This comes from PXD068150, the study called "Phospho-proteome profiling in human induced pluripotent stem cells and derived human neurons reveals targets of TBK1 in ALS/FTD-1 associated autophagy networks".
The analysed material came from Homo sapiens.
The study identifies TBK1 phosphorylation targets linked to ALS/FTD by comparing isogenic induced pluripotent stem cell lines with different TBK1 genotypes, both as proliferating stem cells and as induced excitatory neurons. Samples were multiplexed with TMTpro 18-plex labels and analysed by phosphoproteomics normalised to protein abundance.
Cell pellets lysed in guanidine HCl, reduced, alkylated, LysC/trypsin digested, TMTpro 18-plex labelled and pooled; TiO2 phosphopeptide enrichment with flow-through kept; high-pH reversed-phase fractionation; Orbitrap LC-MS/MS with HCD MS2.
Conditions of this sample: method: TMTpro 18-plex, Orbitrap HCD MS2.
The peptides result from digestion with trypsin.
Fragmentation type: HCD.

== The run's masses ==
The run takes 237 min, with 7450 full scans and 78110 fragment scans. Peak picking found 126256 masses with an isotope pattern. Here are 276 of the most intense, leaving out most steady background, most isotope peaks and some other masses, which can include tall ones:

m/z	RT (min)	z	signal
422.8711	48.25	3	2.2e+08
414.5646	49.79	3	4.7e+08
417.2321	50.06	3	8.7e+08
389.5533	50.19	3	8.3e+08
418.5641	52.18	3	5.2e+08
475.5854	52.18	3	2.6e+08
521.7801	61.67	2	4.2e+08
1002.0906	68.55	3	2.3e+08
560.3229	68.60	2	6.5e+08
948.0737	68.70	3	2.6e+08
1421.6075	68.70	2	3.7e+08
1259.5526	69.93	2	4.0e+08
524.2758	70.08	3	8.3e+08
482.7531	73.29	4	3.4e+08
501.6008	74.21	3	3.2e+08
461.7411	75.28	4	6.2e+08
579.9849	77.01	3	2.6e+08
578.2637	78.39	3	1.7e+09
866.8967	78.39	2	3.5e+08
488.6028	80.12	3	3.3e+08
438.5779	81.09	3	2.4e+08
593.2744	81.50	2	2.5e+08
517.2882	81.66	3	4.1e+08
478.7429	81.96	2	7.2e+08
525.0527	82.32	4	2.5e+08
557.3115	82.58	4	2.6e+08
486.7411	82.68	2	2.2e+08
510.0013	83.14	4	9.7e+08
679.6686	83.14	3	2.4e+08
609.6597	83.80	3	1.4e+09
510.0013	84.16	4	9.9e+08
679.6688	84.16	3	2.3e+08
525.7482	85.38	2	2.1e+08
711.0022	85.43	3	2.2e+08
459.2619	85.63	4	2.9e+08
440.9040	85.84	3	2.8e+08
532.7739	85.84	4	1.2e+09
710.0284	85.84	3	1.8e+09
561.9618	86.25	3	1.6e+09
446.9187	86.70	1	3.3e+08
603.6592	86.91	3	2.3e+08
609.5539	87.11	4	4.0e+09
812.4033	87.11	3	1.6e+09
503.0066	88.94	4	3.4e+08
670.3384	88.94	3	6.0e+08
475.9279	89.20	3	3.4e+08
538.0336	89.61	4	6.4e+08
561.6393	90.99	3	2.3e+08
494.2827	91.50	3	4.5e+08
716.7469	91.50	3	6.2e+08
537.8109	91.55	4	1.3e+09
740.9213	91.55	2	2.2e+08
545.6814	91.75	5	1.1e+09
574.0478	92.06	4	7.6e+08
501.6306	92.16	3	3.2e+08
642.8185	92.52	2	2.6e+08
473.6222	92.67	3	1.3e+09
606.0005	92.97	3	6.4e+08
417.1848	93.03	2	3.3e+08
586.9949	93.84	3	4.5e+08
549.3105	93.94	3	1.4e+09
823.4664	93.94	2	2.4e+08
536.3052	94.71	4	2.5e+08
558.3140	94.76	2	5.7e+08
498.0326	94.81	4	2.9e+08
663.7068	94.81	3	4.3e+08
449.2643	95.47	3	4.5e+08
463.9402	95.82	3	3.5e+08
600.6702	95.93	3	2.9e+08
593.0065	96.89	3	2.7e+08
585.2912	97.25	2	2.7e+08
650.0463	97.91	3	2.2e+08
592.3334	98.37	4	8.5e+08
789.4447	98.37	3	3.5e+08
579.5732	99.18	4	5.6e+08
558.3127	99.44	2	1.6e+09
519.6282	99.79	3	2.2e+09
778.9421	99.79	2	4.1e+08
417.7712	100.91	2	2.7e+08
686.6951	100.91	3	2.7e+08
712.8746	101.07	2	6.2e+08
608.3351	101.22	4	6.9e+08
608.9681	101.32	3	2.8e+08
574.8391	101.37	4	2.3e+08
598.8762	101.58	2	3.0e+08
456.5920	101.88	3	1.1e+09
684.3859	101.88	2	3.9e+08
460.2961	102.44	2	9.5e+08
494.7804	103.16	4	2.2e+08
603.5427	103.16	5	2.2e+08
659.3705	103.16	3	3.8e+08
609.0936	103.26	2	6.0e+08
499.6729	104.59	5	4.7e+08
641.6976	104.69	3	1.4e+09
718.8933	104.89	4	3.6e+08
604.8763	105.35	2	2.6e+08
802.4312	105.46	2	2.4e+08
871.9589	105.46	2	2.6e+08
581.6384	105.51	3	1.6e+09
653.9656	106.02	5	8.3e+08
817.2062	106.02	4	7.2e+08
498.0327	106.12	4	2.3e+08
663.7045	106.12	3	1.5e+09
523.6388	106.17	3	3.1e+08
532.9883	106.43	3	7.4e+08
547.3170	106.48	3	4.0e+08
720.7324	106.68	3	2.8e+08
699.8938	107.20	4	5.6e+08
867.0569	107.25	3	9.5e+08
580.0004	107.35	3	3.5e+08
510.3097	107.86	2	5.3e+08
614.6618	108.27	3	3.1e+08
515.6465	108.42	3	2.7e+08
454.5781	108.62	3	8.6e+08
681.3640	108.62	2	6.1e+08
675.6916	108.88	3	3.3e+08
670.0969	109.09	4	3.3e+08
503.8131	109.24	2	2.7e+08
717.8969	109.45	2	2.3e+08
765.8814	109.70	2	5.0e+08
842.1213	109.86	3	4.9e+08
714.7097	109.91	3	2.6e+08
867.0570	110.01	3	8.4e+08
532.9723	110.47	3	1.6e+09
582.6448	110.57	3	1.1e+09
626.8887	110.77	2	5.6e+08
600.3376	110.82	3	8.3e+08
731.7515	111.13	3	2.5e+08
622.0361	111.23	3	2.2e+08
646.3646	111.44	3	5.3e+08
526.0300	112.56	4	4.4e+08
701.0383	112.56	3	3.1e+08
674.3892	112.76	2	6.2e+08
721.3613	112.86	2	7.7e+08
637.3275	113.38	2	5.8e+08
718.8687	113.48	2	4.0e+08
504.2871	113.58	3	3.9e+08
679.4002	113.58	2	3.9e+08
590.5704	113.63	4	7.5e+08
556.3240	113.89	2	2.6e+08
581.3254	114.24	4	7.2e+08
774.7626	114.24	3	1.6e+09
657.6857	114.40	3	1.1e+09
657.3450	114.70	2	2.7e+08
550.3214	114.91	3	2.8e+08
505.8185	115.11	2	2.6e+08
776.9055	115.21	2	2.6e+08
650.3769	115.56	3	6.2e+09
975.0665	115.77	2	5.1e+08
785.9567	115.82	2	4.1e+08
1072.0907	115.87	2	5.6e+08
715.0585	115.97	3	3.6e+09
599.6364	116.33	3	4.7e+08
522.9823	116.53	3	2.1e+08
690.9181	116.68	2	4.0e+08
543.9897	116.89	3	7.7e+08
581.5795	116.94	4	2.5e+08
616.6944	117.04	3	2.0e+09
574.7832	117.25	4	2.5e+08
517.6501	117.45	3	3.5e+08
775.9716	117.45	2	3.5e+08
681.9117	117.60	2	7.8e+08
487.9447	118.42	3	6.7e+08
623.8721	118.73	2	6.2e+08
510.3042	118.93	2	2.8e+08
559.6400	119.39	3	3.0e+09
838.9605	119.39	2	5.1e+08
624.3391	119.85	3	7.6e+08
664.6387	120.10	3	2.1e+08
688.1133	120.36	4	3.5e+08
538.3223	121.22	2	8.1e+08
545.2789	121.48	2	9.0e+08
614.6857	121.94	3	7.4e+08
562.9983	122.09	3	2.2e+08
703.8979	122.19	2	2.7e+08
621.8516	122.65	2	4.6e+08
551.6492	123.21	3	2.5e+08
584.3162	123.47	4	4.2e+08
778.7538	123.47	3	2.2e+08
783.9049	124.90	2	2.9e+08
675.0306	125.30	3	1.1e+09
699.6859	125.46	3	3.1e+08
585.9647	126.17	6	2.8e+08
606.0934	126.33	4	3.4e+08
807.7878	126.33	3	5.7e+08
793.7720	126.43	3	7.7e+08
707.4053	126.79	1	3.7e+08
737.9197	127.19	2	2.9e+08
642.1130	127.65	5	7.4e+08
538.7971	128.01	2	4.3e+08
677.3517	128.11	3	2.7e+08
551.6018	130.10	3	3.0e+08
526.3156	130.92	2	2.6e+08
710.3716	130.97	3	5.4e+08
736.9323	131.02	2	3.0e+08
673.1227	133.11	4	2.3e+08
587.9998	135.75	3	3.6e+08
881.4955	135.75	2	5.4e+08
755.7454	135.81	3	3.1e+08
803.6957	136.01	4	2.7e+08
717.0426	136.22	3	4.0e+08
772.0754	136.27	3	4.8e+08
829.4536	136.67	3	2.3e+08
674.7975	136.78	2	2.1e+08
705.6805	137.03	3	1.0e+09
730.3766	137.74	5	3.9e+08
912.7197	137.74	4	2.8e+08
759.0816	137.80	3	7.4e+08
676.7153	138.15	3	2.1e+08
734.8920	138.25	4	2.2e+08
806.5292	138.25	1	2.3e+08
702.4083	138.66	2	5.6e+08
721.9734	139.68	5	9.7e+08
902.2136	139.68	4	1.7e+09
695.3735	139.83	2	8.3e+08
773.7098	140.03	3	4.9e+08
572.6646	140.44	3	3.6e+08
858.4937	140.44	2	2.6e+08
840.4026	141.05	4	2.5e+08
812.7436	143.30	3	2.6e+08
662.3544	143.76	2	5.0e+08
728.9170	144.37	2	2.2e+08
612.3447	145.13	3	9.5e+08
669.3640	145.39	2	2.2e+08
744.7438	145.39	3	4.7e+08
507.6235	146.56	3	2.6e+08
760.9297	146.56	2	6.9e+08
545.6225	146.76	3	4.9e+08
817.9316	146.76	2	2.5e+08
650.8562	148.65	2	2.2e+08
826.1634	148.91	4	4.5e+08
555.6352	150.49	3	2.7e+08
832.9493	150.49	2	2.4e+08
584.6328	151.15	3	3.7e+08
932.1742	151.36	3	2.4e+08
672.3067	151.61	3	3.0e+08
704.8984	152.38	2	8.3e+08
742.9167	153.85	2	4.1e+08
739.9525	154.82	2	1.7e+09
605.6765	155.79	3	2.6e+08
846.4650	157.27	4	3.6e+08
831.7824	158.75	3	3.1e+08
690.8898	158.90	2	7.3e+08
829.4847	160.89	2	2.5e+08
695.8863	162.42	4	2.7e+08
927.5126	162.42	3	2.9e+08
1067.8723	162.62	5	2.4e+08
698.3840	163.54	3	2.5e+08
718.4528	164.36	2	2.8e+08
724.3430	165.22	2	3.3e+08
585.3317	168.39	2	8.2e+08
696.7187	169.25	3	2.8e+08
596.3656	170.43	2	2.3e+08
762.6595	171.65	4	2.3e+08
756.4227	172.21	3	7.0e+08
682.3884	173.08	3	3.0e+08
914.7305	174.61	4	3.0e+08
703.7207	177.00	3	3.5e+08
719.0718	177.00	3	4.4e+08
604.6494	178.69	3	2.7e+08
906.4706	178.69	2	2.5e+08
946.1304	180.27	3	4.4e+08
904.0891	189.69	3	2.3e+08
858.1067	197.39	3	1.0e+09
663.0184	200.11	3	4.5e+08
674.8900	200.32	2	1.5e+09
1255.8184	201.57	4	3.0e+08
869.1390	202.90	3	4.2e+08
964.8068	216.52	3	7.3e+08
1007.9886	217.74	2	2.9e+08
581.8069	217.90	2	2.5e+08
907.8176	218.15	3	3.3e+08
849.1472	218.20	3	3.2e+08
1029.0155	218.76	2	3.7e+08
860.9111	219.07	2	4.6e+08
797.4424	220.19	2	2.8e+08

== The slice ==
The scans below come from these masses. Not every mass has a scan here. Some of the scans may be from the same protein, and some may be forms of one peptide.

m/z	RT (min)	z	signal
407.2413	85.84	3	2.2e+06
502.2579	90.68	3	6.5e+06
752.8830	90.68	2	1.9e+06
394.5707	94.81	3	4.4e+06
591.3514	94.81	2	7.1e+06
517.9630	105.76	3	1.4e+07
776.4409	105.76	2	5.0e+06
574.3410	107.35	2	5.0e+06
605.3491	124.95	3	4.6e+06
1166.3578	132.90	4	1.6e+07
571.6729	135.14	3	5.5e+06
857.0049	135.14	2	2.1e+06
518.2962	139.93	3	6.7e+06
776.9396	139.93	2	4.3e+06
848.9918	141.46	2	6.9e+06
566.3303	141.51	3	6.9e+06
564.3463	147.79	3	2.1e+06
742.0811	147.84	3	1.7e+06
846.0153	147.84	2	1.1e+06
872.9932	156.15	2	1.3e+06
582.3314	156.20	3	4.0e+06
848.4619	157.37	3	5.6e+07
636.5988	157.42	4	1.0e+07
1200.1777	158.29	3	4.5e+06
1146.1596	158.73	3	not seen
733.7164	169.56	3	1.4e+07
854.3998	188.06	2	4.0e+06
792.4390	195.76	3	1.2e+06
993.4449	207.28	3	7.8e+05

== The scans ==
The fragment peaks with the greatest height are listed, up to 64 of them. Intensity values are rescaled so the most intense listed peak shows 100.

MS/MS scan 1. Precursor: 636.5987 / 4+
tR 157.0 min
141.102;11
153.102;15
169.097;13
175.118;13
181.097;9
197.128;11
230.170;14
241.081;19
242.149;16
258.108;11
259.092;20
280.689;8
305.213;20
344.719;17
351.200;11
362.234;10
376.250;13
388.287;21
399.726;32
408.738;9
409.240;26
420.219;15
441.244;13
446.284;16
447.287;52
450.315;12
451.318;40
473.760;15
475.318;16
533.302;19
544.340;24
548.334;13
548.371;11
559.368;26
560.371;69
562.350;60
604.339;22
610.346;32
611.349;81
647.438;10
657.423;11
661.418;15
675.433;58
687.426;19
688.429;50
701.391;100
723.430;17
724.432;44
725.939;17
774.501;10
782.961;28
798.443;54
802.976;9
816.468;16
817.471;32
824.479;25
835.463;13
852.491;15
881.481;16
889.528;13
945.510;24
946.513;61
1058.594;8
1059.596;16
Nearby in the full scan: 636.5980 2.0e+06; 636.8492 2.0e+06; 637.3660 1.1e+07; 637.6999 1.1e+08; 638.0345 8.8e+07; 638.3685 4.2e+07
What each peak is: y1 (175.118), y4 (420.219), y5 (533.302), y6 (604.339), y7 (701.391), y7^2 (351.200), y8 (798.443), y8^2 (399.726), b1 (362.234), b2 (475.318), b3 (562.350), b4 (675.433), b5 (774.501), b6 (889.528), b7^2 (661.418), b8^2 (725.939), b9^2 (782.961), y9-H3PO4 (881.481), y9-H3PO4^2 (441.244), b3-H2O (544.340), b4-H2O (657.423), b10-H3PO4^2 (824.479), a4 (647.438), whole tag (305.213)
Rank 1: (+304.21)-GLSLVDK(+304.21)ENT(+79.97)PPALSGTR
Assignment confidence: very high

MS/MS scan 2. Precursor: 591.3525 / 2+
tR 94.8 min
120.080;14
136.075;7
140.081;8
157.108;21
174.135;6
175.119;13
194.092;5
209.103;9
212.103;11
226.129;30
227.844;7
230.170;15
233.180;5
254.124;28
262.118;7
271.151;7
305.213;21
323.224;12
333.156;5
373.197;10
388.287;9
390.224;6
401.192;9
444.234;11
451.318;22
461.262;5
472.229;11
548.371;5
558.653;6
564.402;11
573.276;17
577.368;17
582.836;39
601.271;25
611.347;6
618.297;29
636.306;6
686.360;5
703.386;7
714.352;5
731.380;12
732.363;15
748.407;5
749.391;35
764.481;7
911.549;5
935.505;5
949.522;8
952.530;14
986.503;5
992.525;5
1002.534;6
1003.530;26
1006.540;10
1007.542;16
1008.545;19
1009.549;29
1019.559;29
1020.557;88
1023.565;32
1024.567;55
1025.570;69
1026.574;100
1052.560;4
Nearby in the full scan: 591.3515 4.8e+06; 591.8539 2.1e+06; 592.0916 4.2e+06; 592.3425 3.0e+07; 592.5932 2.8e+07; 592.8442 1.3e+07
What each peak is: y1 (451.318), y2 (564.402), y4 (764.481), y5 (911.549), b2 (271.151), b5 (618.297), b6 (731.380), b2-NH3 (254.124), b3-NH3 (401.192), b4-NH3 (472.229), b5-NH3 (601.271), b6-NH3 (714.352), a3 (390.224), a6 (703.386), parent-NH3^2 (582.836), internal-NFA (333.156), Imm-F (120.080), whole tag (305.213)
Rank 1: RNFAELK(+304.21)
Assignment confidence: high

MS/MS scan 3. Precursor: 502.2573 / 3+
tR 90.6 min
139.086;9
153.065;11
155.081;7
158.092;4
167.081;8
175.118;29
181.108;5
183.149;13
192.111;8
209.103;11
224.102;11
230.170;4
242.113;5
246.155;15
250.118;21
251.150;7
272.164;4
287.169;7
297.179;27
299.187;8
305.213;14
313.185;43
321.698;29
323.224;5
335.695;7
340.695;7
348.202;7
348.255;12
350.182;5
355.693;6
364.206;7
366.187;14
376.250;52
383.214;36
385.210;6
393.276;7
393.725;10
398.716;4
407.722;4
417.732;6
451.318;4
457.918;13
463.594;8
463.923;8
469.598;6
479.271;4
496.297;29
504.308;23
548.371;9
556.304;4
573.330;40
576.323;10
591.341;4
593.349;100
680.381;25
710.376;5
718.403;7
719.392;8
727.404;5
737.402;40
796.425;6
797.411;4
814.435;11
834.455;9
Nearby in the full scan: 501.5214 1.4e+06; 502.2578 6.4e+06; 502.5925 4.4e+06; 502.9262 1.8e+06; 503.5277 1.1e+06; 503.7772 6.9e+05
What each peak is: y1 (175.118), y2 (246.155), y3 (383.214), y3^2 (192.111), y4 (496.297), y5 (593.349), y5^2 (297.179), y6 (680.381), y6^2 (340.695), y7 (737.402), y8 (834.455), y8^2 (417.732), b1 (376.250), b2 (504.308), y1-NH3 (158.092), y3-NH3 (366.187), y4-NH3 (479.271), y5-NH3 (576.323), y7-H2O (719.392), b3-H3PO4 (573.330), b5-H3PO4 (727.404), b6-H3PO4 (814.435), a1 (348.255), parent-H3PO4^3 (469.598), internal-PG (155.081), internal-HA-CO (181.108), internal-HA (209.103), internal-PGS-H2O (224.102), internal-PGS (242.113), internal-LH (251.150), internal-PLH (348.202), whole tag (305.213)
Rank 1: (+304.21)-AQS(+79.97)PGSPLHAR
Assignment confidence: very high

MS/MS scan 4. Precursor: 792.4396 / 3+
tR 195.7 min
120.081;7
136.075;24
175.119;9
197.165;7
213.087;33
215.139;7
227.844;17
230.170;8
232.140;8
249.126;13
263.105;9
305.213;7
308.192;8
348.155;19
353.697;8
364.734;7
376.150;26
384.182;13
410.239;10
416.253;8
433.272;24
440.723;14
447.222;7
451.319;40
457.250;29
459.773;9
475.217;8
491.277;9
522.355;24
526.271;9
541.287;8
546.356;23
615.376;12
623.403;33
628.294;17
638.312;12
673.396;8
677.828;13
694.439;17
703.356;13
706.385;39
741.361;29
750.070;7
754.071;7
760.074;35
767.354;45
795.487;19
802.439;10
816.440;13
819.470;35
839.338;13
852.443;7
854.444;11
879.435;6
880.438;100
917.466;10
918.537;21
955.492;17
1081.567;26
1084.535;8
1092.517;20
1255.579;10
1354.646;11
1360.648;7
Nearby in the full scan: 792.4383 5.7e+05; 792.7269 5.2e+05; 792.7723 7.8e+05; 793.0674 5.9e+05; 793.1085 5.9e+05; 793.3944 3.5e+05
What each peak is: y1 (451.319), y2 (522.355), y3 (623.403), y4 (694.439), y5 (795.487), b2 (491.277), b3 (638.312), b4 (767.354), b5 (880.438), b7 (1092.517), b8 (1255.579), b9 (1354.646), b4-CH4SO (703.356), b5-CH4SO (816.440), a5 (852.443), internal-PDY (376.150), internal-PDYV (475.217), Imm-Y (136.075), whole tag (305.213)
Rank 1: (+304.21)-DAM(+15.99)ELPDYVLLTATAK(+304.21)
Assignment confidence: very high

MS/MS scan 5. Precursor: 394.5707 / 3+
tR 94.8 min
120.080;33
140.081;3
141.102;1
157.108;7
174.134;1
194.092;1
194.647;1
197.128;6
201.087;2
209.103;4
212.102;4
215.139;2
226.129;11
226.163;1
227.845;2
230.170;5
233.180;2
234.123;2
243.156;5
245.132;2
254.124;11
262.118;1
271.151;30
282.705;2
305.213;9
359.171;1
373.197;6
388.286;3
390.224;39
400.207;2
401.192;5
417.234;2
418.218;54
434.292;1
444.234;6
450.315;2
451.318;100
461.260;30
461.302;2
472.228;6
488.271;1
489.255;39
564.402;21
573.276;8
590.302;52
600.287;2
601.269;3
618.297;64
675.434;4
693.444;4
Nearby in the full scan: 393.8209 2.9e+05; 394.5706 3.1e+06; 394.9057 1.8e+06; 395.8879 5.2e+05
Same neutral mass as scan 2, at another charge and at about the same time. Recurring here: that scan's b2, b5, y1 and y2.
What each peak is: y1 (451.318), y1^2 (226.163), y2 (564.402), y2^2 (282.705), y3 (693.444), b2 (271.151), b3 (418.218), b4 (489.255), b4^2 (245.132), b5 (618.297), y1-NH3 (434.292), y3-H2O (675.434), b2-NH3 (254.124), b3-H2O (400.207), b3-NH3 (401.192), b4-NH3 (472.228), b5-H2O (600.287), b5-NH3 (601.269), a2 (243.156), a3 (390.224), a4 (461.260), a5 (590.302), internal-AE (201.087), internal-NF-CO (234.123), internal-NF (262.118), Imm-F (120.080), whole tag (305.213)
Rank 1: RNFAELK(+304.21)
Assignment confidence: very high

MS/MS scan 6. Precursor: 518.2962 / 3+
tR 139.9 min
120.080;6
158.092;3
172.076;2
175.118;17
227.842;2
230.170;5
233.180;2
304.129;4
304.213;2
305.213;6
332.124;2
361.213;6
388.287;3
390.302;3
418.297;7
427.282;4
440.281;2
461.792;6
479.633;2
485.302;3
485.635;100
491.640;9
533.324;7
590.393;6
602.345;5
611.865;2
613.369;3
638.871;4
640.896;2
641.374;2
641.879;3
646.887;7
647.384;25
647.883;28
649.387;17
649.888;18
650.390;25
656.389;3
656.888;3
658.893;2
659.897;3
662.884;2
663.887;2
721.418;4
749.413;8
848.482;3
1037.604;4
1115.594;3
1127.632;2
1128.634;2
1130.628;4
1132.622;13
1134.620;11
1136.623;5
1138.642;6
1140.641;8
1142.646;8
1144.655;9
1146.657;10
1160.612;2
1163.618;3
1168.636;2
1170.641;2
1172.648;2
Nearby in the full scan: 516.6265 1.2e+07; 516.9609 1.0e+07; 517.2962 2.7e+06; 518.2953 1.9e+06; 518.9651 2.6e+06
What each peak is: y1 (175.118), y2^2 (304.213), y4^2 (427.282), b1 (418.297), b2 (533.324), y1-NH3 (158.092), y2-NH3 (590.393), y5-H3PO4^2 (461.792), y6-H3PO4 (1037.604), b3-H3PO4 (602.345), b4-H3PO4 (749.413), b5-H3PO4 (848.482), b6-H3PO4^2 (640.896), a1 (390.302), parent-H3PO4^3 (485.635), Imm-F (120.080), whole tag (305.213)
Rank 1: (+304.21)-IDS(+79.97)FVK(+304.21)R
Assignment confidence: very high

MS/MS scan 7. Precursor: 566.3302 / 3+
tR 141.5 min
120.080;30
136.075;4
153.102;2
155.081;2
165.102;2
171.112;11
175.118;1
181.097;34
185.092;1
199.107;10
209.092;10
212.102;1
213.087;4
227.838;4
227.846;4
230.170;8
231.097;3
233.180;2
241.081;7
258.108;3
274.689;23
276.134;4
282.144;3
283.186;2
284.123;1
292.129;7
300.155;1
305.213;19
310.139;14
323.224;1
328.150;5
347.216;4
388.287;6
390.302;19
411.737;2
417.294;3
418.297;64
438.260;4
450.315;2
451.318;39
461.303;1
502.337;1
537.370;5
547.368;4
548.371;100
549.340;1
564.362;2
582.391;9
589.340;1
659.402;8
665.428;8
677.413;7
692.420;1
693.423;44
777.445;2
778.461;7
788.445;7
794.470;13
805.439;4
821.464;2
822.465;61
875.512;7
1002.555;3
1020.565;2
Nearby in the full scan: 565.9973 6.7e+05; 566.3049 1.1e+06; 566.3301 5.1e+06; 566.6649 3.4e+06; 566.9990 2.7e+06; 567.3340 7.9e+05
What each peak is: y1 (451.318), y2 (548.371), y2^2 (274.689), y3 (677.413), y4 (778.461), y5 (875.512), y5^2 (438.260), b1 (418.297), b3 (693.423), b4 (822.465), b6 (1020.565), y3-H2O (659.402), b4-NH3 (805.439), b6-H2O (1002.555), a1 (390.302), a2 (537.370), a3 (665.428), a4 (794.470), internal-PT-CO (171.112), internal-PT-H2O (181.097), internal-PT (199.107), internal-TE-H2O (213.087), internal-TE (231.097), internal-QE (258.108), internal-FQ (276.134), internal-EPT-H2O (310.139), internal-EPT (328.150), Imm-F (120.080), whole tag (305.213)
Rank 1: (+304.21)-IFQEPTEPK(+304.21)
Assignment confidence: very high

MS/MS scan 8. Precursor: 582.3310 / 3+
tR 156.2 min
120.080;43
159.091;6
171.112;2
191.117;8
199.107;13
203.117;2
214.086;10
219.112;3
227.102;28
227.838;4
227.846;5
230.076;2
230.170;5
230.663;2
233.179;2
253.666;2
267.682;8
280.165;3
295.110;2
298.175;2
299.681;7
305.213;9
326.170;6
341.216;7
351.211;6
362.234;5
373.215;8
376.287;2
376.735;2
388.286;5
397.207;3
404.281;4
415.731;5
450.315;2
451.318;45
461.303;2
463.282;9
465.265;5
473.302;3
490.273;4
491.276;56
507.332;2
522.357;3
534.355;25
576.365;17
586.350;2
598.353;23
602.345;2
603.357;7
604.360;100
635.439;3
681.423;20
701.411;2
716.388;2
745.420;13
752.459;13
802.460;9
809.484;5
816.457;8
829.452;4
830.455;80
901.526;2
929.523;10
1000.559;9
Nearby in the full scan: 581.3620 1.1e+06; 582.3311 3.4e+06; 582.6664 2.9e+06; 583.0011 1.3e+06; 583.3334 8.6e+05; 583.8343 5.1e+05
What each peak is: y1 (451.318), y2 (598.353), y2^2 (299.681), y3 (745.420), y3^2 (373.215), y4 (816.457), b1 (362.234), b2 (491.276), b3 (604.360), b4 (701.411), b5 (830.455), b6 (929.523), b7 (1000.559), y2-CH4SO (534.355), y2-CH4SO^2 (267.682), y3-CH4SO (681.423), y3-CH4SO^2 (341.216), y4-CH4SO (752.459), b3-H2O (586.350), a2 (463.282), a3 (576.365), a5 (802.460), a6 (901.526), internal-VA (171.112), internal-AF-CO (191.117), internal-PE-CO (199.107), internal-AF (219.112), internal-PE (227.102), internal-FM(+15.99) (295.110), internal-PEV (326.170), internal-PEVA (397.207), Imm-F (120.080), whole tag (305.213)
Rank 1: (+304.21)-GEIPEVAFM(+15.99)K(+304.21)
Assignment confidence: very high

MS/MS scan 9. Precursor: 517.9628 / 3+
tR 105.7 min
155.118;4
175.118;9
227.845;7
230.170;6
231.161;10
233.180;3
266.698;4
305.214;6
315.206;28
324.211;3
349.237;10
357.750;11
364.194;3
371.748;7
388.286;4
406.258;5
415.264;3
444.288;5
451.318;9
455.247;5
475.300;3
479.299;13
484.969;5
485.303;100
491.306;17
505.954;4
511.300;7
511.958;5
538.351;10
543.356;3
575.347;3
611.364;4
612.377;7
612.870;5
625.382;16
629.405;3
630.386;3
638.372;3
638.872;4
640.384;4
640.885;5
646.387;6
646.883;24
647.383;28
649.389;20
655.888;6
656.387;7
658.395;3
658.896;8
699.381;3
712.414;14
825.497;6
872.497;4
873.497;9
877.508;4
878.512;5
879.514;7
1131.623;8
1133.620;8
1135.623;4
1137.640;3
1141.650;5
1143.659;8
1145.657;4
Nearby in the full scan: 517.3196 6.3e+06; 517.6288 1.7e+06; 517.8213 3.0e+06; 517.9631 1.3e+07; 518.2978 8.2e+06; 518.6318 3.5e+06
What each peak is: y1 (451.318), y2 (538.351), y3 (625.382), y4 (712.414), y5 (825.497), b1^2 (231.161), b3^2 (364.194), b2-NH3 (543.356), b3-H3PO4 (629.405), b3-H3PO4^2 (315.206), b4-H3PO4^2 (371.748), b5-H3PO4^2 (415.264), b5-H2O^2 (455.247), a3 (699.381), parent-H3PO4^3 (485.303), parent-H2O^3 (511.958), whole tag (305.214)
Rank 1: (+304.21)-RVS(+79.97)ISSSK(+304.21)
Assignment confidence: very high

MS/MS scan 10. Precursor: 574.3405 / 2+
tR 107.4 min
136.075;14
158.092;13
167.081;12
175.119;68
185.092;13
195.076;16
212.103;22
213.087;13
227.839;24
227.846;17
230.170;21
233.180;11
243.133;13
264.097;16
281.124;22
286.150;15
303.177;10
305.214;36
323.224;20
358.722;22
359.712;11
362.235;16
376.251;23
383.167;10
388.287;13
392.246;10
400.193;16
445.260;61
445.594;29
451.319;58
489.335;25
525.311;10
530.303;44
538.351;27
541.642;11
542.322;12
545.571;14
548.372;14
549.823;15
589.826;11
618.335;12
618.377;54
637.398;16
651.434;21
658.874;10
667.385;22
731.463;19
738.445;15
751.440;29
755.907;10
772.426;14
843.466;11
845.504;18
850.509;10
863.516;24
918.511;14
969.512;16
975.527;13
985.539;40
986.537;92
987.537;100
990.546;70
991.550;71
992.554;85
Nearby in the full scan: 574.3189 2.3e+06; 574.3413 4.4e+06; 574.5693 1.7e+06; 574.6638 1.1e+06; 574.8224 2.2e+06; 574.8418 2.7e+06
What each peak is: y1 (175.119), y2 (303.177), y4 (530.303), y6 (772.426), b1 (376.251), b2 (489.335), b3 (618.377), b4 (731.463), b5 (845.504), y1-NH3 (158.092), y2-NH3 (286.150), y3-NH3 (400.193), whole tag (305.214)
Rank 1: (+304.21)-ALELNQR
Assignment confidence: very high

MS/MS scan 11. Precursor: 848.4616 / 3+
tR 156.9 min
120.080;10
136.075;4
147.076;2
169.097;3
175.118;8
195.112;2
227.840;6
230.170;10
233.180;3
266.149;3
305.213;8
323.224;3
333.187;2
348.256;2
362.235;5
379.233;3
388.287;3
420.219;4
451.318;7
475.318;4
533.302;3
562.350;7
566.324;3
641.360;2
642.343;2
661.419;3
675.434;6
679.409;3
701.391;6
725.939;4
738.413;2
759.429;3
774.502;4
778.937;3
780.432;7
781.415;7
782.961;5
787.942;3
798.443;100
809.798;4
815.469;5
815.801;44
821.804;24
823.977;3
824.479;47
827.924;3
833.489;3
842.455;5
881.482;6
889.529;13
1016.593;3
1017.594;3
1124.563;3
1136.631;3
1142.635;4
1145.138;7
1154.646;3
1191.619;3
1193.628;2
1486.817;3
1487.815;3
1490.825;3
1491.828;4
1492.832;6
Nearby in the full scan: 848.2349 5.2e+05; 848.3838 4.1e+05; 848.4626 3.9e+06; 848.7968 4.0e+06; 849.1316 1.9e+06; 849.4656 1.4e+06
Same neutral mass as scan 1, in a different charge state and at about the same time. Shared peaks include that scan's b7^2, b8^2, b9^2, y1, y4, y5, y7 and y8.
What each peak is: y1 (175.118), y3 (333.187), y4 (420.219), y5 (533.302), y7 (701.391), y8 (798.443), y12^2 (827.924), b1 (362.235), b2 (475.318), b3 (562.350), b4 (675.434), b5 (774.502), b6 (889.529), b7^2 (661.419), b8^2 (725.939), b9^2 (782.961), y8-H2O (780.432), y8-NH3 (781.415), y9-H3PO4 (881.482), y11-H3PO4 (1124.563), y12-H3PO4^2 (778.937), b10-H3PO4^2 (824.479), parent-H3PO4^3 (815.801), parent-H2O^3 (842.455), internal-PA (169.097), internal-PP (195.112), internal-PPA (266.149), internal-PPAL (379.233), whole tag (305.213)
Rank 1: (+304.21)-GLSLVDK(+304.21)ENT(+79.97)PPALSGTR
Assignment confidence: very high

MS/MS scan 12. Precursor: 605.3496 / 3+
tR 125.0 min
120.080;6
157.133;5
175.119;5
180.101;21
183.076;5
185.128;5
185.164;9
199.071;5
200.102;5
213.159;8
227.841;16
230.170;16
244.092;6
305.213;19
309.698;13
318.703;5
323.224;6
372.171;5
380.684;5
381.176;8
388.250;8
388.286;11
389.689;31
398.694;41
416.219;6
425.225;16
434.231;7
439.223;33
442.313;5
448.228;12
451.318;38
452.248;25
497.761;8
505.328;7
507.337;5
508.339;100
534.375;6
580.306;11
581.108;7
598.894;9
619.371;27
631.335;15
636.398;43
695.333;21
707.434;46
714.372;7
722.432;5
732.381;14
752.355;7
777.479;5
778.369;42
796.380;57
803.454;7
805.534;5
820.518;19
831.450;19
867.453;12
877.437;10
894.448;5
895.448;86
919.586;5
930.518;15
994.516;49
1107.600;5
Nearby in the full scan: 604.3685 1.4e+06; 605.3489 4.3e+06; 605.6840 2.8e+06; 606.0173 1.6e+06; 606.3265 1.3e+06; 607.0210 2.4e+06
What each peak is: y1 (451.318), y2 (508.339), y3 (636.398), y3^2 (318.703), y4 (707.434), y5 (820.518), y6 (919.586), b1 (452.248), b2 (580.306), b3 (695.333), b4 (796.380), b5 (895.448), b6 (994.516), b7 (1107.600), y3-NH3 (619.371), b3-CH4SO (631.335), b4-CH4SO (732.381), b4-H2O (778.369), b5-CH4SO (831.450), b5-H2O (877.437), b6-CH4SO (930.518), a5 (867.453), internal-LA-CO (157.133), internal-LA (185.128), internal-VL-CO (185.164), internal-AQ (200.102), internal-VL (213.159), internal-QD (244.092), whole tag (305.213)
Rank 1: (+304.21)-M(+15.99)QDTVVLAQGK(+304.21)
Assignment confidence: very high

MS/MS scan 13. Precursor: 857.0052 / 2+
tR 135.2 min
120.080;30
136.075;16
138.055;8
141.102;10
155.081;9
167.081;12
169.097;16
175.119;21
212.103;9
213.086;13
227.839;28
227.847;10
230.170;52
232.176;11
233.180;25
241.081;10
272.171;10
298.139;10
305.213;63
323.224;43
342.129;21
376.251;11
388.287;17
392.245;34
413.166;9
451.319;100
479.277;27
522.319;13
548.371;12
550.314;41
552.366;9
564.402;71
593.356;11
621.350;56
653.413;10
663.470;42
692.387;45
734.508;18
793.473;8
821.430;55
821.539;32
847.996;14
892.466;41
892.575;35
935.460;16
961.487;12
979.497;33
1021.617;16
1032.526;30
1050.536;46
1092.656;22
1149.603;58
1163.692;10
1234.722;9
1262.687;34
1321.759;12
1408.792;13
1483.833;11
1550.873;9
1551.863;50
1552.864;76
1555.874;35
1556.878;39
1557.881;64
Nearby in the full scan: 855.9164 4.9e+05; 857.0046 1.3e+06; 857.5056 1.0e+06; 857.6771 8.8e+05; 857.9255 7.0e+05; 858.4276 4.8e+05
What each peak is: y1 (451.319), y2 (564.402), y3 (663.470), y4 (734.508), y5 (821.539), y6 (892.575), y7 (1021.617), y8 (1092.656), y9 (1163.692), y10 (1234.722), y11 (1321.759), b1 (392.245), b2 (479.277), b3 (550.314), b4 (621.350), b5 (692.387), b6 (821.430), b7 (892.466), b8 (979.497), b9 (1050.536), b10 (1149.603), b11 (1262.687), b8-H2O (961.487), b9-H2O (1032.526), a3 (522.319), a4 (593.356), parent-H2O^2 (847.996), whole tag (305.213)
Rank 1: (+304.21)-SSAAAEASAVLK(+304.21)
Assignment confidence: very high

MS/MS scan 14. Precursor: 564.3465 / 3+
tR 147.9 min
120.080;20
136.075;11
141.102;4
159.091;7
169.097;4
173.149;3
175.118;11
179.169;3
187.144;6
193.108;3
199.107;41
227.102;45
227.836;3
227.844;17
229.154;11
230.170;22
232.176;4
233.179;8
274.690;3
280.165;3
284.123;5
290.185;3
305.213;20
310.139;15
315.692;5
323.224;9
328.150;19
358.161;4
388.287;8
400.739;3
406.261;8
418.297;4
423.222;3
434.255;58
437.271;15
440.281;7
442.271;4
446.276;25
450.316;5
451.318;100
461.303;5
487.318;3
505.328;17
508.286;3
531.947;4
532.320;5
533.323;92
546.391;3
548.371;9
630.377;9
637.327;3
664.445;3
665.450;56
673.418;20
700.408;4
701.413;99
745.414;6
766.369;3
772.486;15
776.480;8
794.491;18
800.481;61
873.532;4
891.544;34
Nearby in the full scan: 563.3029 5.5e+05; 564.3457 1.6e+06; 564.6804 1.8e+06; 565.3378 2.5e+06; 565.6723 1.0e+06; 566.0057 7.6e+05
What each peak is: y1 (451.318), y3 (665.450), y4 (794.491), y5 (891.544), y5^2 (446.276), b1 (434.255), b2 (533.323), b3 (630.377), b4 (701.413), b5 (800.481), y2-H2O (546.391), y4-H2O (776.480), y5-H2O (873.532), y5-H2O^2 (437.271), a1 (406.261), a2 (505.328), a4 (673.418), a5 (772.486), internal-PA-CO (141.102), internal-PA (169.097), internal-PE-CO (199.107), internal-PE (227.102), internal-PET-H2O (310.139), internal-PET (328.150), whole tag (305.213)
Rank 1: (+304.21)-EVPAVPETLK(+304.21)
Assignment confidence: very high

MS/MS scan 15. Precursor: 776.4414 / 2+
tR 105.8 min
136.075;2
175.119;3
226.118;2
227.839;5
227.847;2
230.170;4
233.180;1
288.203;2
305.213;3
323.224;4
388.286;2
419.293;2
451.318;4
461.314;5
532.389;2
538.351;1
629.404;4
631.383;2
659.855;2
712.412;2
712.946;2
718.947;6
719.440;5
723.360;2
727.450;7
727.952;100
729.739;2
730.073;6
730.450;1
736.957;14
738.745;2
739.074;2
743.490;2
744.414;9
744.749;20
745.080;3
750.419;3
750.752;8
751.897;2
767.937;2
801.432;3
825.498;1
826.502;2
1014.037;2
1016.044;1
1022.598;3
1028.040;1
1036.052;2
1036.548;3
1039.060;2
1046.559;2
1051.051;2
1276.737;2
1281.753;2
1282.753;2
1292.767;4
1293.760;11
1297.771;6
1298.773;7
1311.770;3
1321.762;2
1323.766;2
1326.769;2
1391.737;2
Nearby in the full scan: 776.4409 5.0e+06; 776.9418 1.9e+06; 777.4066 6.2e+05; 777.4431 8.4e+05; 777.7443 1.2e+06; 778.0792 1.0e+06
The same neutral mass as scan 9, at another charge and at about the same time. Recurring here: that scan's y1, y2, y4 and y5.
What each peak is: y1 (451.318), y2 (538.351), y4 (712.412), y5 (825.498), b1 (461.314), b3-H3PO4 (629.404), a2 (532.389), parent-H3PO4^2 (727.450), whole tag (305.213)
Rank 1: (+304.21)-RVS(+79.97)ISSSK(+304.21)
Assignment confidence: high

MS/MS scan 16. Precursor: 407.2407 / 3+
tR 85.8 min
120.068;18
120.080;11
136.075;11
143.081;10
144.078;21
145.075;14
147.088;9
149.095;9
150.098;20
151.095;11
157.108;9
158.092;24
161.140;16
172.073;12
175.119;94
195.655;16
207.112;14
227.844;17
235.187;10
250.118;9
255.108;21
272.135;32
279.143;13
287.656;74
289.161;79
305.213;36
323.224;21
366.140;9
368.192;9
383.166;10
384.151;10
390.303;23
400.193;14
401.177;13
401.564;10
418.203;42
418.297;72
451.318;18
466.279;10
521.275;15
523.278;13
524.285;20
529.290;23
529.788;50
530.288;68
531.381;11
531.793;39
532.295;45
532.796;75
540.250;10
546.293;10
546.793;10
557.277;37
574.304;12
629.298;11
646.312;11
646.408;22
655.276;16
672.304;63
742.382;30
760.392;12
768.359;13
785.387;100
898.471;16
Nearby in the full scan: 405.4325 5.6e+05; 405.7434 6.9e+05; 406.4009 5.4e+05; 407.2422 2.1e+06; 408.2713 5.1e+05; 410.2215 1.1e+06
What each peak is: y1 (175.119), y2 (289.161), y3 (418.203), y4 (574.304), y4^2 (287.656), b1 (418.297), b2 (531.381), b3 (646.408), b5^2 (466.279), y1-H2O (157.108), y1-NH3 (158.092), y2-NH3 (272.135), y3-H2O (400.193), y3-NH3 (401.177), y4-NH3 (557.277), y4-NH3^2 (279.143), y5-NH3 (672.304), y6-NH3 (785.387), a1 (390.303), parent-NH3^3 (401.564), whole tag (305.213)
Rank 1: (+304.21)-ILDRENR
Assignment confidence: very high

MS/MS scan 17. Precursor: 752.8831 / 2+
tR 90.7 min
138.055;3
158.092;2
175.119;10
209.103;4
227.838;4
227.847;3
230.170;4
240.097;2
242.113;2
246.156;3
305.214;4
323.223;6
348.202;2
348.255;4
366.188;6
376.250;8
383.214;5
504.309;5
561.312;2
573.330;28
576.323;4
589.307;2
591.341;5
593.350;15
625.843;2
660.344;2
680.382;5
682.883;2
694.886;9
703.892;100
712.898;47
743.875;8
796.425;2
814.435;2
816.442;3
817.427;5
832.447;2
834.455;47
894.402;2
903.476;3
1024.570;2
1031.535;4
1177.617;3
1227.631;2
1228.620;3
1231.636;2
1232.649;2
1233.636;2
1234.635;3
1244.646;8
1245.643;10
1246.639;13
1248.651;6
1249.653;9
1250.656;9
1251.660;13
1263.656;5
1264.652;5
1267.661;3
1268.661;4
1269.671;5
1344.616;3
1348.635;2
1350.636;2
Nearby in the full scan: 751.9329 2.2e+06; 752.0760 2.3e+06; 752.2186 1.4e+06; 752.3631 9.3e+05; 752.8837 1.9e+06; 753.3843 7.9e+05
Same neutral mass as scan 3, at another charge and at about the same time. Recurring here: that scan's b1, b2, y1, y2, y3, y5, y6 and y8.
What each peak is: y1 (175.119), y2 (246.156), y3 (383.214), y5 (593.350), y6 (680.382), y8 (834.455), b1 (376.250), b2 (504.309), y1-NH3 (158.092), y3-NH3 (366.188), y5-NH3 (576.323), y8-H2O (816.442), y8-NH3 (817.427), y9-H3PO4 (903.476), y10-H3PO4 (1031.535), b3-H3PO4 (573.330), b6-H3PO4 (814.435), b6-H2O (894.402), b8-H3PO4 (1024.570), a1 (348.255), parent-H3PO4^2 (703.892), parent-H2O^2 (743.875), internal-HA (209.103), internal-PGS (242.113), internal-PLH (348.202), internal-PGSPLH (589.307), whole tag (305.214)
Rank 1: (+304.21)-AQS(+79.97)PGSPLHAR
Assignment confidence: very high

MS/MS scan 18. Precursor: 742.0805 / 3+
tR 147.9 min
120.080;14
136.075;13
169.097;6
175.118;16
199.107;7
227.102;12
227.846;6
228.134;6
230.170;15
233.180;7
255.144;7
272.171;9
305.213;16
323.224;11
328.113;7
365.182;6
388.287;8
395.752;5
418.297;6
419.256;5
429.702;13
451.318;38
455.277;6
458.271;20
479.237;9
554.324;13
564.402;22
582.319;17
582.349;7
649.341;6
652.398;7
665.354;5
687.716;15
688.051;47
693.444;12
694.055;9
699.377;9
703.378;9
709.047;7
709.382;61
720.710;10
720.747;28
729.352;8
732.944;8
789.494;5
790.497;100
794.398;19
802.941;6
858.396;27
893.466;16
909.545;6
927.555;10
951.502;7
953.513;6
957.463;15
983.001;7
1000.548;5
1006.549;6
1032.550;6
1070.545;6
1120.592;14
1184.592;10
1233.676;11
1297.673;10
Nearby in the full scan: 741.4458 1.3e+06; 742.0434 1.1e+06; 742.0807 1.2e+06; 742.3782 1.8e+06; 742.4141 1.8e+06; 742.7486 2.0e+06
What each peak is: y1 (451.318), y2 (564.402), y3 (693.444), y4 (790.497), y4^2 (395.752), y5 (927.555), b2 (419.256), b3 (582.319), b4 (729.352), b5 (858.396), b6 (957.463), b7 (1070.545), b8 (1184.592), b9 (1297.673), y5-H2O (909.545), y5-H2O^2 (455.277), b4-CH4SO (665.354), b5-CH4SO (794.398), b6-CH4SO (893.466), b7-CH4SO (1006.549), b8-CH4SO (1120.592), b9-CH4SO (1233.676), a3 (554.324), parent-CH4SO^3 (720.747), Imm-Y (136.075), whole tag (305.213)
Rank 1: (+304.21)-GGYM(+15.99)EVINLHPEIK(+304.21)
Assignment confidence: very high

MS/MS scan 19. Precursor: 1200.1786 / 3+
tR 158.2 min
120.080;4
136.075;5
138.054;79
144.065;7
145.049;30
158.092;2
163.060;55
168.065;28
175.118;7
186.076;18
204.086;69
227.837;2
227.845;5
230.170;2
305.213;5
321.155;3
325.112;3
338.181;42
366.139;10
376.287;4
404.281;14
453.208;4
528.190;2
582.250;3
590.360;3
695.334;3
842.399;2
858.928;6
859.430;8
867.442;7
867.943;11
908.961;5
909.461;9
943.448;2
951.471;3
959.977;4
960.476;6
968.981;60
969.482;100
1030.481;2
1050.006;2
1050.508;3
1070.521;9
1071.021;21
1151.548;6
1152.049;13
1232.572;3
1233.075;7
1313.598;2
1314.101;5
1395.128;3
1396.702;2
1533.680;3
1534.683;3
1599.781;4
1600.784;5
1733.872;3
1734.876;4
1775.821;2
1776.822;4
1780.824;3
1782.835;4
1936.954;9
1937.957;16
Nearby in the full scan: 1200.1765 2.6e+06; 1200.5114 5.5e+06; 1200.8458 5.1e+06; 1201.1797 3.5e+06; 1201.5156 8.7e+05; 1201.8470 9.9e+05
What each peak is: y1 (175.118), y2 (338.181), y3 (453.208), y4 (582.250), y5 (695.334), y6 (842.399), y7 (943.448), y8 (1030.481), b1 (404.281), b2 (590.360), b9 (1396.702), y1-NH3 (158.092), y2-NH3 (321.155), a1 (376.287), oxonium HexNAc fragment (138.054), oxonium HexNAc fragment (144.065), oxonium HexNAc-2H2O (168.065), oxonium HexNAc-H2O (186.076), oxonium HexNAc (204.086), oxonium HexHexNAc (366.139), oxonium Hex2HexNAc (528.190), Y0^2 (867.442), Y1^2 (968.981), Y2^2 (1070.521), Y3^2 (1151.548), Y4^2 (1232.572), Y0 (1733.872), Y1 (1936.954), Imm-F (120.080), Imm-Y (136.075), whole tag (305.213), Y0^2 isotope (867.943), Y1^2 isotope (969.482), Y2^2 isotope (1071.021), Y3^2 isotope (1152.049), Y4^2 isotope (1233.075), Y0 isotope (1734.876), Y1 isotope (1937.957)
Rank 1: (+304.21)-VWN(+1864.63)STFIEDYR
Assignment confidence: high

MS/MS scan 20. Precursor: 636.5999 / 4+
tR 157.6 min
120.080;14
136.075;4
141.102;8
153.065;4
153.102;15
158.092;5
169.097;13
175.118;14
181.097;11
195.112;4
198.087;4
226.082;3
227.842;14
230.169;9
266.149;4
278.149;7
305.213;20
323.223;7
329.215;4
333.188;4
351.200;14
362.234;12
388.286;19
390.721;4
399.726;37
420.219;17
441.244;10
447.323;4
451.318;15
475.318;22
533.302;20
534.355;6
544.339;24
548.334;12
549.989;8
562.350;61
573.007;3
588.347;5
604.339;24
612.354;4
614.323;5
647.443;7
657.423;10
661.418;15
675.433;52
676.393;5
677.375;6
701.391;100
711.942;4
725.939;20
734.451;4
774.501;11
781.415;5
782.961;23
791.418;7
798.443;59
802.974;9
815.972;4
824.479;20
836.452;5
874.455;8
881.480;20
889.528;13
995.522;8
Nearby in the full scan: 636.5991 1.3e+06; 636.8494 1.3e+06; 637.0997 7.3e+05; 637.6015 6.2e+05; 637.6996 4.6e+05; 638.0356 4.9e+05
The same precursor as scan 1. Recurring here: that scan's y1, y4, y5, y6, y7, y7^2, y8 and y8^2.
What each peak is: y1 (175.118), y3 (333.188), y4 (420.219), y5 (533.302), y6 (604.339), y7 (701.391), y7^2 (351.200), y8 (798.443), y8^2 (399.726), b1 (362.234), b2 (475.318), b3 (562.350), b4 (675.433), b5 (774.501), b6 (889.528), b7^2 (661.418), b8^2 (725.939), b9^2 (782.961), y1-NH3 (158.092), y8-NH3 (781.415), y8-H2O^2 (390.721), y9-H3PO4 (881.480), y9-H3PO4^2 (441.244), y10-H3PO4 (995.522), y13-H3PO4^2 (836.452), b3-H2O (544.339), b4-H2O (657.423), b10-H3PO4^2 (824.479), a2 (447.323), a3 (534.355), a4 (647.443), internal-PA-CO (141.102), internal-PA (169.097), internal-PP (195.112), internal-PPA (266.149), internal-DK(+304.21) (548.334), internal-K(+304.21)EN (676.393), internal-DK(+304.21)E (677.375), internal-DK(+304.21)EN (791.418), whole tag (305.213)
Rank 1: (+304.21)-GLSLVDK(+304.21)ENT(+79.97)PPALSGTR
Assignment confidence: very high

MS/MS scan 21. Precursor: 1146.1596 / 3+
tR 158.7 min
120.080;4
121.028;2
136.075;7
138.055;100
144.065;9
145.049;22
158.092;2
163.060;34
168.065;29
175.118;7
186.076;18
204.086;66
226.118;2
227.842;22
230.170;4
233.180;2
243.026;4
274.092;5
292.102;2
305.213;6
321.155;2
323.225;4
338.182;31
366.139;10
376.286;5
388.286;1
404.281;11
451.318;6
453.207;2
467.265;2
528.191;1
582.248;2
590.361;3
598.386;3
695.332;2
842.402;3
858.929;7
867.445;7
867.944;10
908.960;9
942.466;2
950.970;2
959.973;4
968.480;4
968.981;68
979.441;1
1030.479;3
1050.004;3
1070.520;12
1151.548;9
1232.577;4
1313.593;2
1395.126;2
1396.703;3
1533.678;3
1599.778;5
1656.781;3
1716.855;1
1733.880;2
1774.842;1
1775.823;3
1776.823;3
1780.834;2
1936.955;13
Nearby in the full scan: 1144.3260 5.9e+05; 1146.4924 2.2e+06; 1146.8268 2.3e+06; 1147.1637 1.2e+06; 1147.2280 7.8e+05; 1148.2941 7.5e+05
What each peak is: y1 (175.118), y2 (338.182), y3 (453.207), y4 (582.248), y5 (695.332), y6 (842.402), y8 (1030.479), b1 (404.281), b2 (590.361), b9 (1396.703), y1-NH3 (158.092), y2-NH3 (321.155), a1 (376.286), oxonium HexNAc fragment (138.055), oxonium HexNAc fragment (144.065), oxonium HexNAc-2H2O (168.065), oxonium HexNAc-H2O (186.076), oxonium HexNAc (204.086), oxonium HexHexNAc (366.139), oxonium Hex2HexNAc (528.191), Y0^2 (867.445), Y1^2 (968.981), Y2^2 (1070.520), Y3^2 (1151.548), Y4^2 (1232.577), Y0 (1733.880), Y1 (1936.955), Imm-F (120.080), Imm-Y (136.075), whole tag (305.213), Y0^2 isotope (867.944)
Rank 1: (+304.21)-VWNSTFIEDYR carrying about 1703 Da of N-glycan of unsettled composition
Assignment confidence: high

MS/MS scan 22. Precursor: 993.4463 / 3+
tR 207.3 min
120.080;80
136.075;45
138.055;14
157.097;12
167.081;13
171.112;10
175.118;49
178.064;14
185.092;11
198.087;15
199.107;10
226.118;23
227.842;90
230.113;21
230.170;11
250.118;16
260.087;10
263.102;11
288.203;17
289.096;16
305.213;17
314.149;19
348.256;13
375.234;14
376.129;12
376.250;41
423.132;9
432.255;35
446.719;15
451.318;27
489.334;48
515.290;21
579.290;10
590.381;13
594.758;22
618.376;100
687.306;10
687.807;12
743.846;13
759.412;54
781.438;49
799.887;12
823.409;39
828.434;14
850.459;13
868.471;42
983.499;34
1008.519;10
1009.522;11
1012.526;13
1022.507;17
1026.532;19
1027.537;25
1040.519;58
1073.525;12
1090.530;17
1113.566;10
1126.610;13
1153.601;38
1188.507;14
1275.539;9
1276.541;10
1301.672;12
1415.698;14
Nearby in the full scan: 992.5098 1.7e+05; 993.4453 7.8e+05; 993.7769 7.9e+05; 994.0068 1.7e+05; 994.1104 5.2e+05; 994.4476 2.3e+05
What each peak is: y1 (175.118), y2 (288.203), y3 (375.234), y4 (432.255), y5 (579.290), y7 (823.409), y10 (1188.507), y10^2 (594.758), y11 (1275.539), b1 (376.250), b2 (489.334), b3 (618.376), b4 (781.438), b5 (868.471), b6 (983.499), b7 (1040.519), b8 (1153.601), b10 (1415.698), y5-CH4SO (515.290), y7-CH4SO (759.412), y8-H3PO4^2 (446.719), y10-H3PO4 (1090.530), b5-H2O (850.459), b7-H2O (1022.507), a1 (348.256), a3 (590.381), a7 (1012.526), internal-SP-CO (157.097), internal-SP-H2O (167.081), internal-GI (171.112), internal-SP (185.092), internal-PT (199.107), internal-SN(+0.98)G (260.087), internal-FD (263.102), internal-C(+57.02)Q (289.096), internal-C(+57.02)QS (376.129), internal-FDC(+57.02) (423.132), Imm-F (120.080), Imm-Y (136.075), whole tag (305.213), y11 isotope (1276.541)
Rank 1: (+304.21)-ALEYSN(+0.98)GIFDC(+57.02)QSPTS(+79.97)PFM(+15.99)GSLR
Assignment confidence: high

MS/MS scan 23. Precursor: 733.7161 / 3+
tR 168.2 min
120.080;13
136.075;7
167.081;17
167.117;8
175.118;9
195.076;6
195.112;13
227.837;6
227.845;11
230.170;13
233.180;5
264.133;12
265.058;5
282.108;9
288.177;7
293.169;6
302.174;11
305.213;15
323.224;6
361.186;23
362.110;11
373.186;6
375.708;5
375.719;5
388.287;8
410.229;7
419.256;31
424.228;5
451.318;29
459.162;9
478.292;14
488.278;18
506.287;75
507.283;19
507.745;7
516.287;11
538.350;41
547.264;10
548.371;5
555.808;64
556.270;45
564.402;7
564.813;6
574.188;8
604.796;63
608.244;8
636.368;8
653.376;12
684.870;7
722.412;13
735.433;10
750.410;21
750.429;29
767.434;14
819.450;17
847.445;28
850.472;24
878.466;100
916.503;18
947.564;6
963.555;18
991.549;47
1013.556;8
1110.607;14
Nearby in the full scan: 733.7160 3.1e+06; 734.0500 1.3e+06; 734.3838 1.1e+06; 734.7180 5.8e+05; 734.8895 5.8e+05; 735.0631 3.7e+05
What each peak is: y1 (451.318), y2 (538.350), y3 (653.376), y4 (750.429), y4^2 (375.719), y6^2 (507.745), y7^2 (556.270), y8^2 (604.796), b1 (419.256), b2 (506.287), b4 (750.410), b5 (878.466), b6 (991.549), y5-H3PO4 (819.450), y5-H3PO4^2 (410.229), y6-H3PO4 (916.503), y7-H3PO4 (1013.556), y7-H3PO4^2 (507.283), y7-H2O^2 (547.264), y8-H3PO4 (1110.607), y8-H3PO4^2 (555.808), b2-H2O (488.278), a2 (478.292), a4 (722.412), a5 (850.472), a6 (963.555), internal-PP-CO (167.117), internal-PP (195.112), internal-PS(+79.97) (265.058), internal-PPS(+79.97) (362.110), internal-PFQ (373.186), internal-PPPS(+79.97) (459.162), internal-PPS(+79.97)PD (574.188), Imm-F (120.080), whole tag (305.213)
Rank 1: (+304.21)-NSPFQIPPPS(+79.97)PDSK(+304.21)
Assignment confidence: very high

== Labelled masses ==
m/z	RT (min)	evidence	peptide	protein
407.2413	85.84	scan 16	(+304.21)-ILDRENR	NXF1
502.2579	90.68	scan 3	(+304.21)-AQS(+79.97)PGSPLHAR	SHROOM2
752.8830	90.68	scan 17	(+304.21)-AQS(+79.97)PGSPLHAR	SHROOM2
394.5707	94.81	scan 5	RNFAELK(+304.21)	RPL7
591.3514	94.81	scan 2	RNFAELK(+304.21)	RPL7
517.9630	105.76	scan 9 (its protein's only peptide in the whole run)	(+304.21)-RVS(+79.97)ISSSK(+304.21)	PDZD2 (rests on one peptide)
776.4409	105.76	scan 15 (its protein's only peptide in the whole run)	(+304.21)-RVS(+79.97)ISSSK(+304.21)	PDZD2 (rests on one peptide)
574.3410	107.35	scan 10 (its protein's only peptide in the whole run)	(+304.21)-ALELNQR	SKIC3 (or a close relative) (rests on one peptide)
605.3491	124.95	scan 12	(+304.21)-M(+15.99)QDTVVLAQGK(+304.21)	PPFIBP1
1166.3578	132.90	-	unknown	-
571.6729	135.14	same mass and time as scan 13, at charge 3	(+304.21)-SSAAAEASAVLK(+304.21)	GPT2
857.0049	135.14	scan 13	(+304.21)-SSAAAEASAVLK(+304.21)	GPT2
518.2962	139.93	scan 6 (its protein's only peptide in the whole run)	(+304.21)-IDS(+79.97)FVK(+304.21)R	RHBDF1 (rests on one peptide)
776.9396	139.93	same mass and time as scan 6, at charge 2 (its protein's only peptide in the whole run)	(+304.21)-IDS(+79.97)FVK(+304.21)R	RHBDF1 (rests on one peptide)
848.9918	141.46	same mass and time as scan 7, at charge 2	(+304.21)-IFQEPTEPK(+304.21)	RRM2
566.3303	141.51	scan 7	(+304.21)-IFQEPTEPK(+304.21)	RRM2
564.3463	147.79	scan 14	(+304.21)-EVPAVPETLK(+304.21)	RPL7
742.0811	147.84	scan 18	(+304.21)-GGYM(+15.99)EVINLHPEIK(+304.21)	GPT2
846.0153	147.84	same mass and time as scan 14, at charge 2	(+304.21)-EVPAVPETLK(+304.21)	RPL7
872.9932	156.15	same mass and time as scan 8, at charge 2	(+304.21)-GEIPEVAFM(+15.99)K(+304.21)	NXF1
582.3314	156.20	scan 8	(+304.21)-GEIPEVAFM(+15.99)K(+304.21)	NXF1
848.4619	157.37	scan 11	(+304.21)-GLSLVDK(+304.21)ENT(+79.97)PPALSGTR	RRM2
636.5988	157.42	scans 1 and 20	(+304.21)-GLSLVDK(+304.21)ENT(+79.97)PPALSGTR	RRM2
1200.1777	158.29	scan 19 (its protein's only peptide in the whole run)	(+304.21)-VWN(+1864.63)STFIEDYR	ITGA3 (rests on one peptide)
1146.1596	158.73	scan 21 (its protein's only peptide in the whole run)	(+304.21)-VWNSTFIEDYR, glycosylated (about 1703 Da of glycan, composition uncertain)	ITGA3 (rests on one peptide)
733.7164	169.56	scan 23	(+304.21)-NSPFQIPPPS(+79.97)PDSK(+304.21)	PPFIBP1
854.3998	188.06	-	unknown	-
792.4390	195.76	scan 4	(+304.21)-DAM(+15.99)ELPDYVLLTATAK(+304.21)	PPFIBP1
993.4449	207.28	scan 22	(+304.21)-ALEYSN(+0.98)GIFDC(+57.02)QSPTS(+79.97)PFM(+15.99)GSLR	PPFIBP1

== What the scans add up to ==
- Scans 1, 7, 11 and 20: 2 peptides of Ribonucleoside-diphosphate reductase subunit M2 (RRM2, P31350). These scans cover residues 24-41 and 51-59 of its 389 residues.
- Scans 2, 5 and 14: 2 peptides of Large ribosomal subunit protein uL30 (RPL7, P18124). These scans cover residues 10-19 and 23-29 of its 248 residues.
- Scans 4, 12, 22 and 23: 4 peptides of Liprin-beta-1 (PPFIBP1, Q86W92). These scans cover residues 25-47, 339-349, 570-583 and 884-899 of its 1011 residues.
- Scans 8 and 16: 2 peptides of Nuclear RNA export factor 1 (NXF1, Q9UBU9). These scans cover residues 179-185 and 610-619 of its 619 residues.
- Scans 13 and 18: 2 peptides of Alanine aminotransferase 2 (GPT2, Q8TD30). These scans cover residues 25-36 and 351-364 of its 523 residues.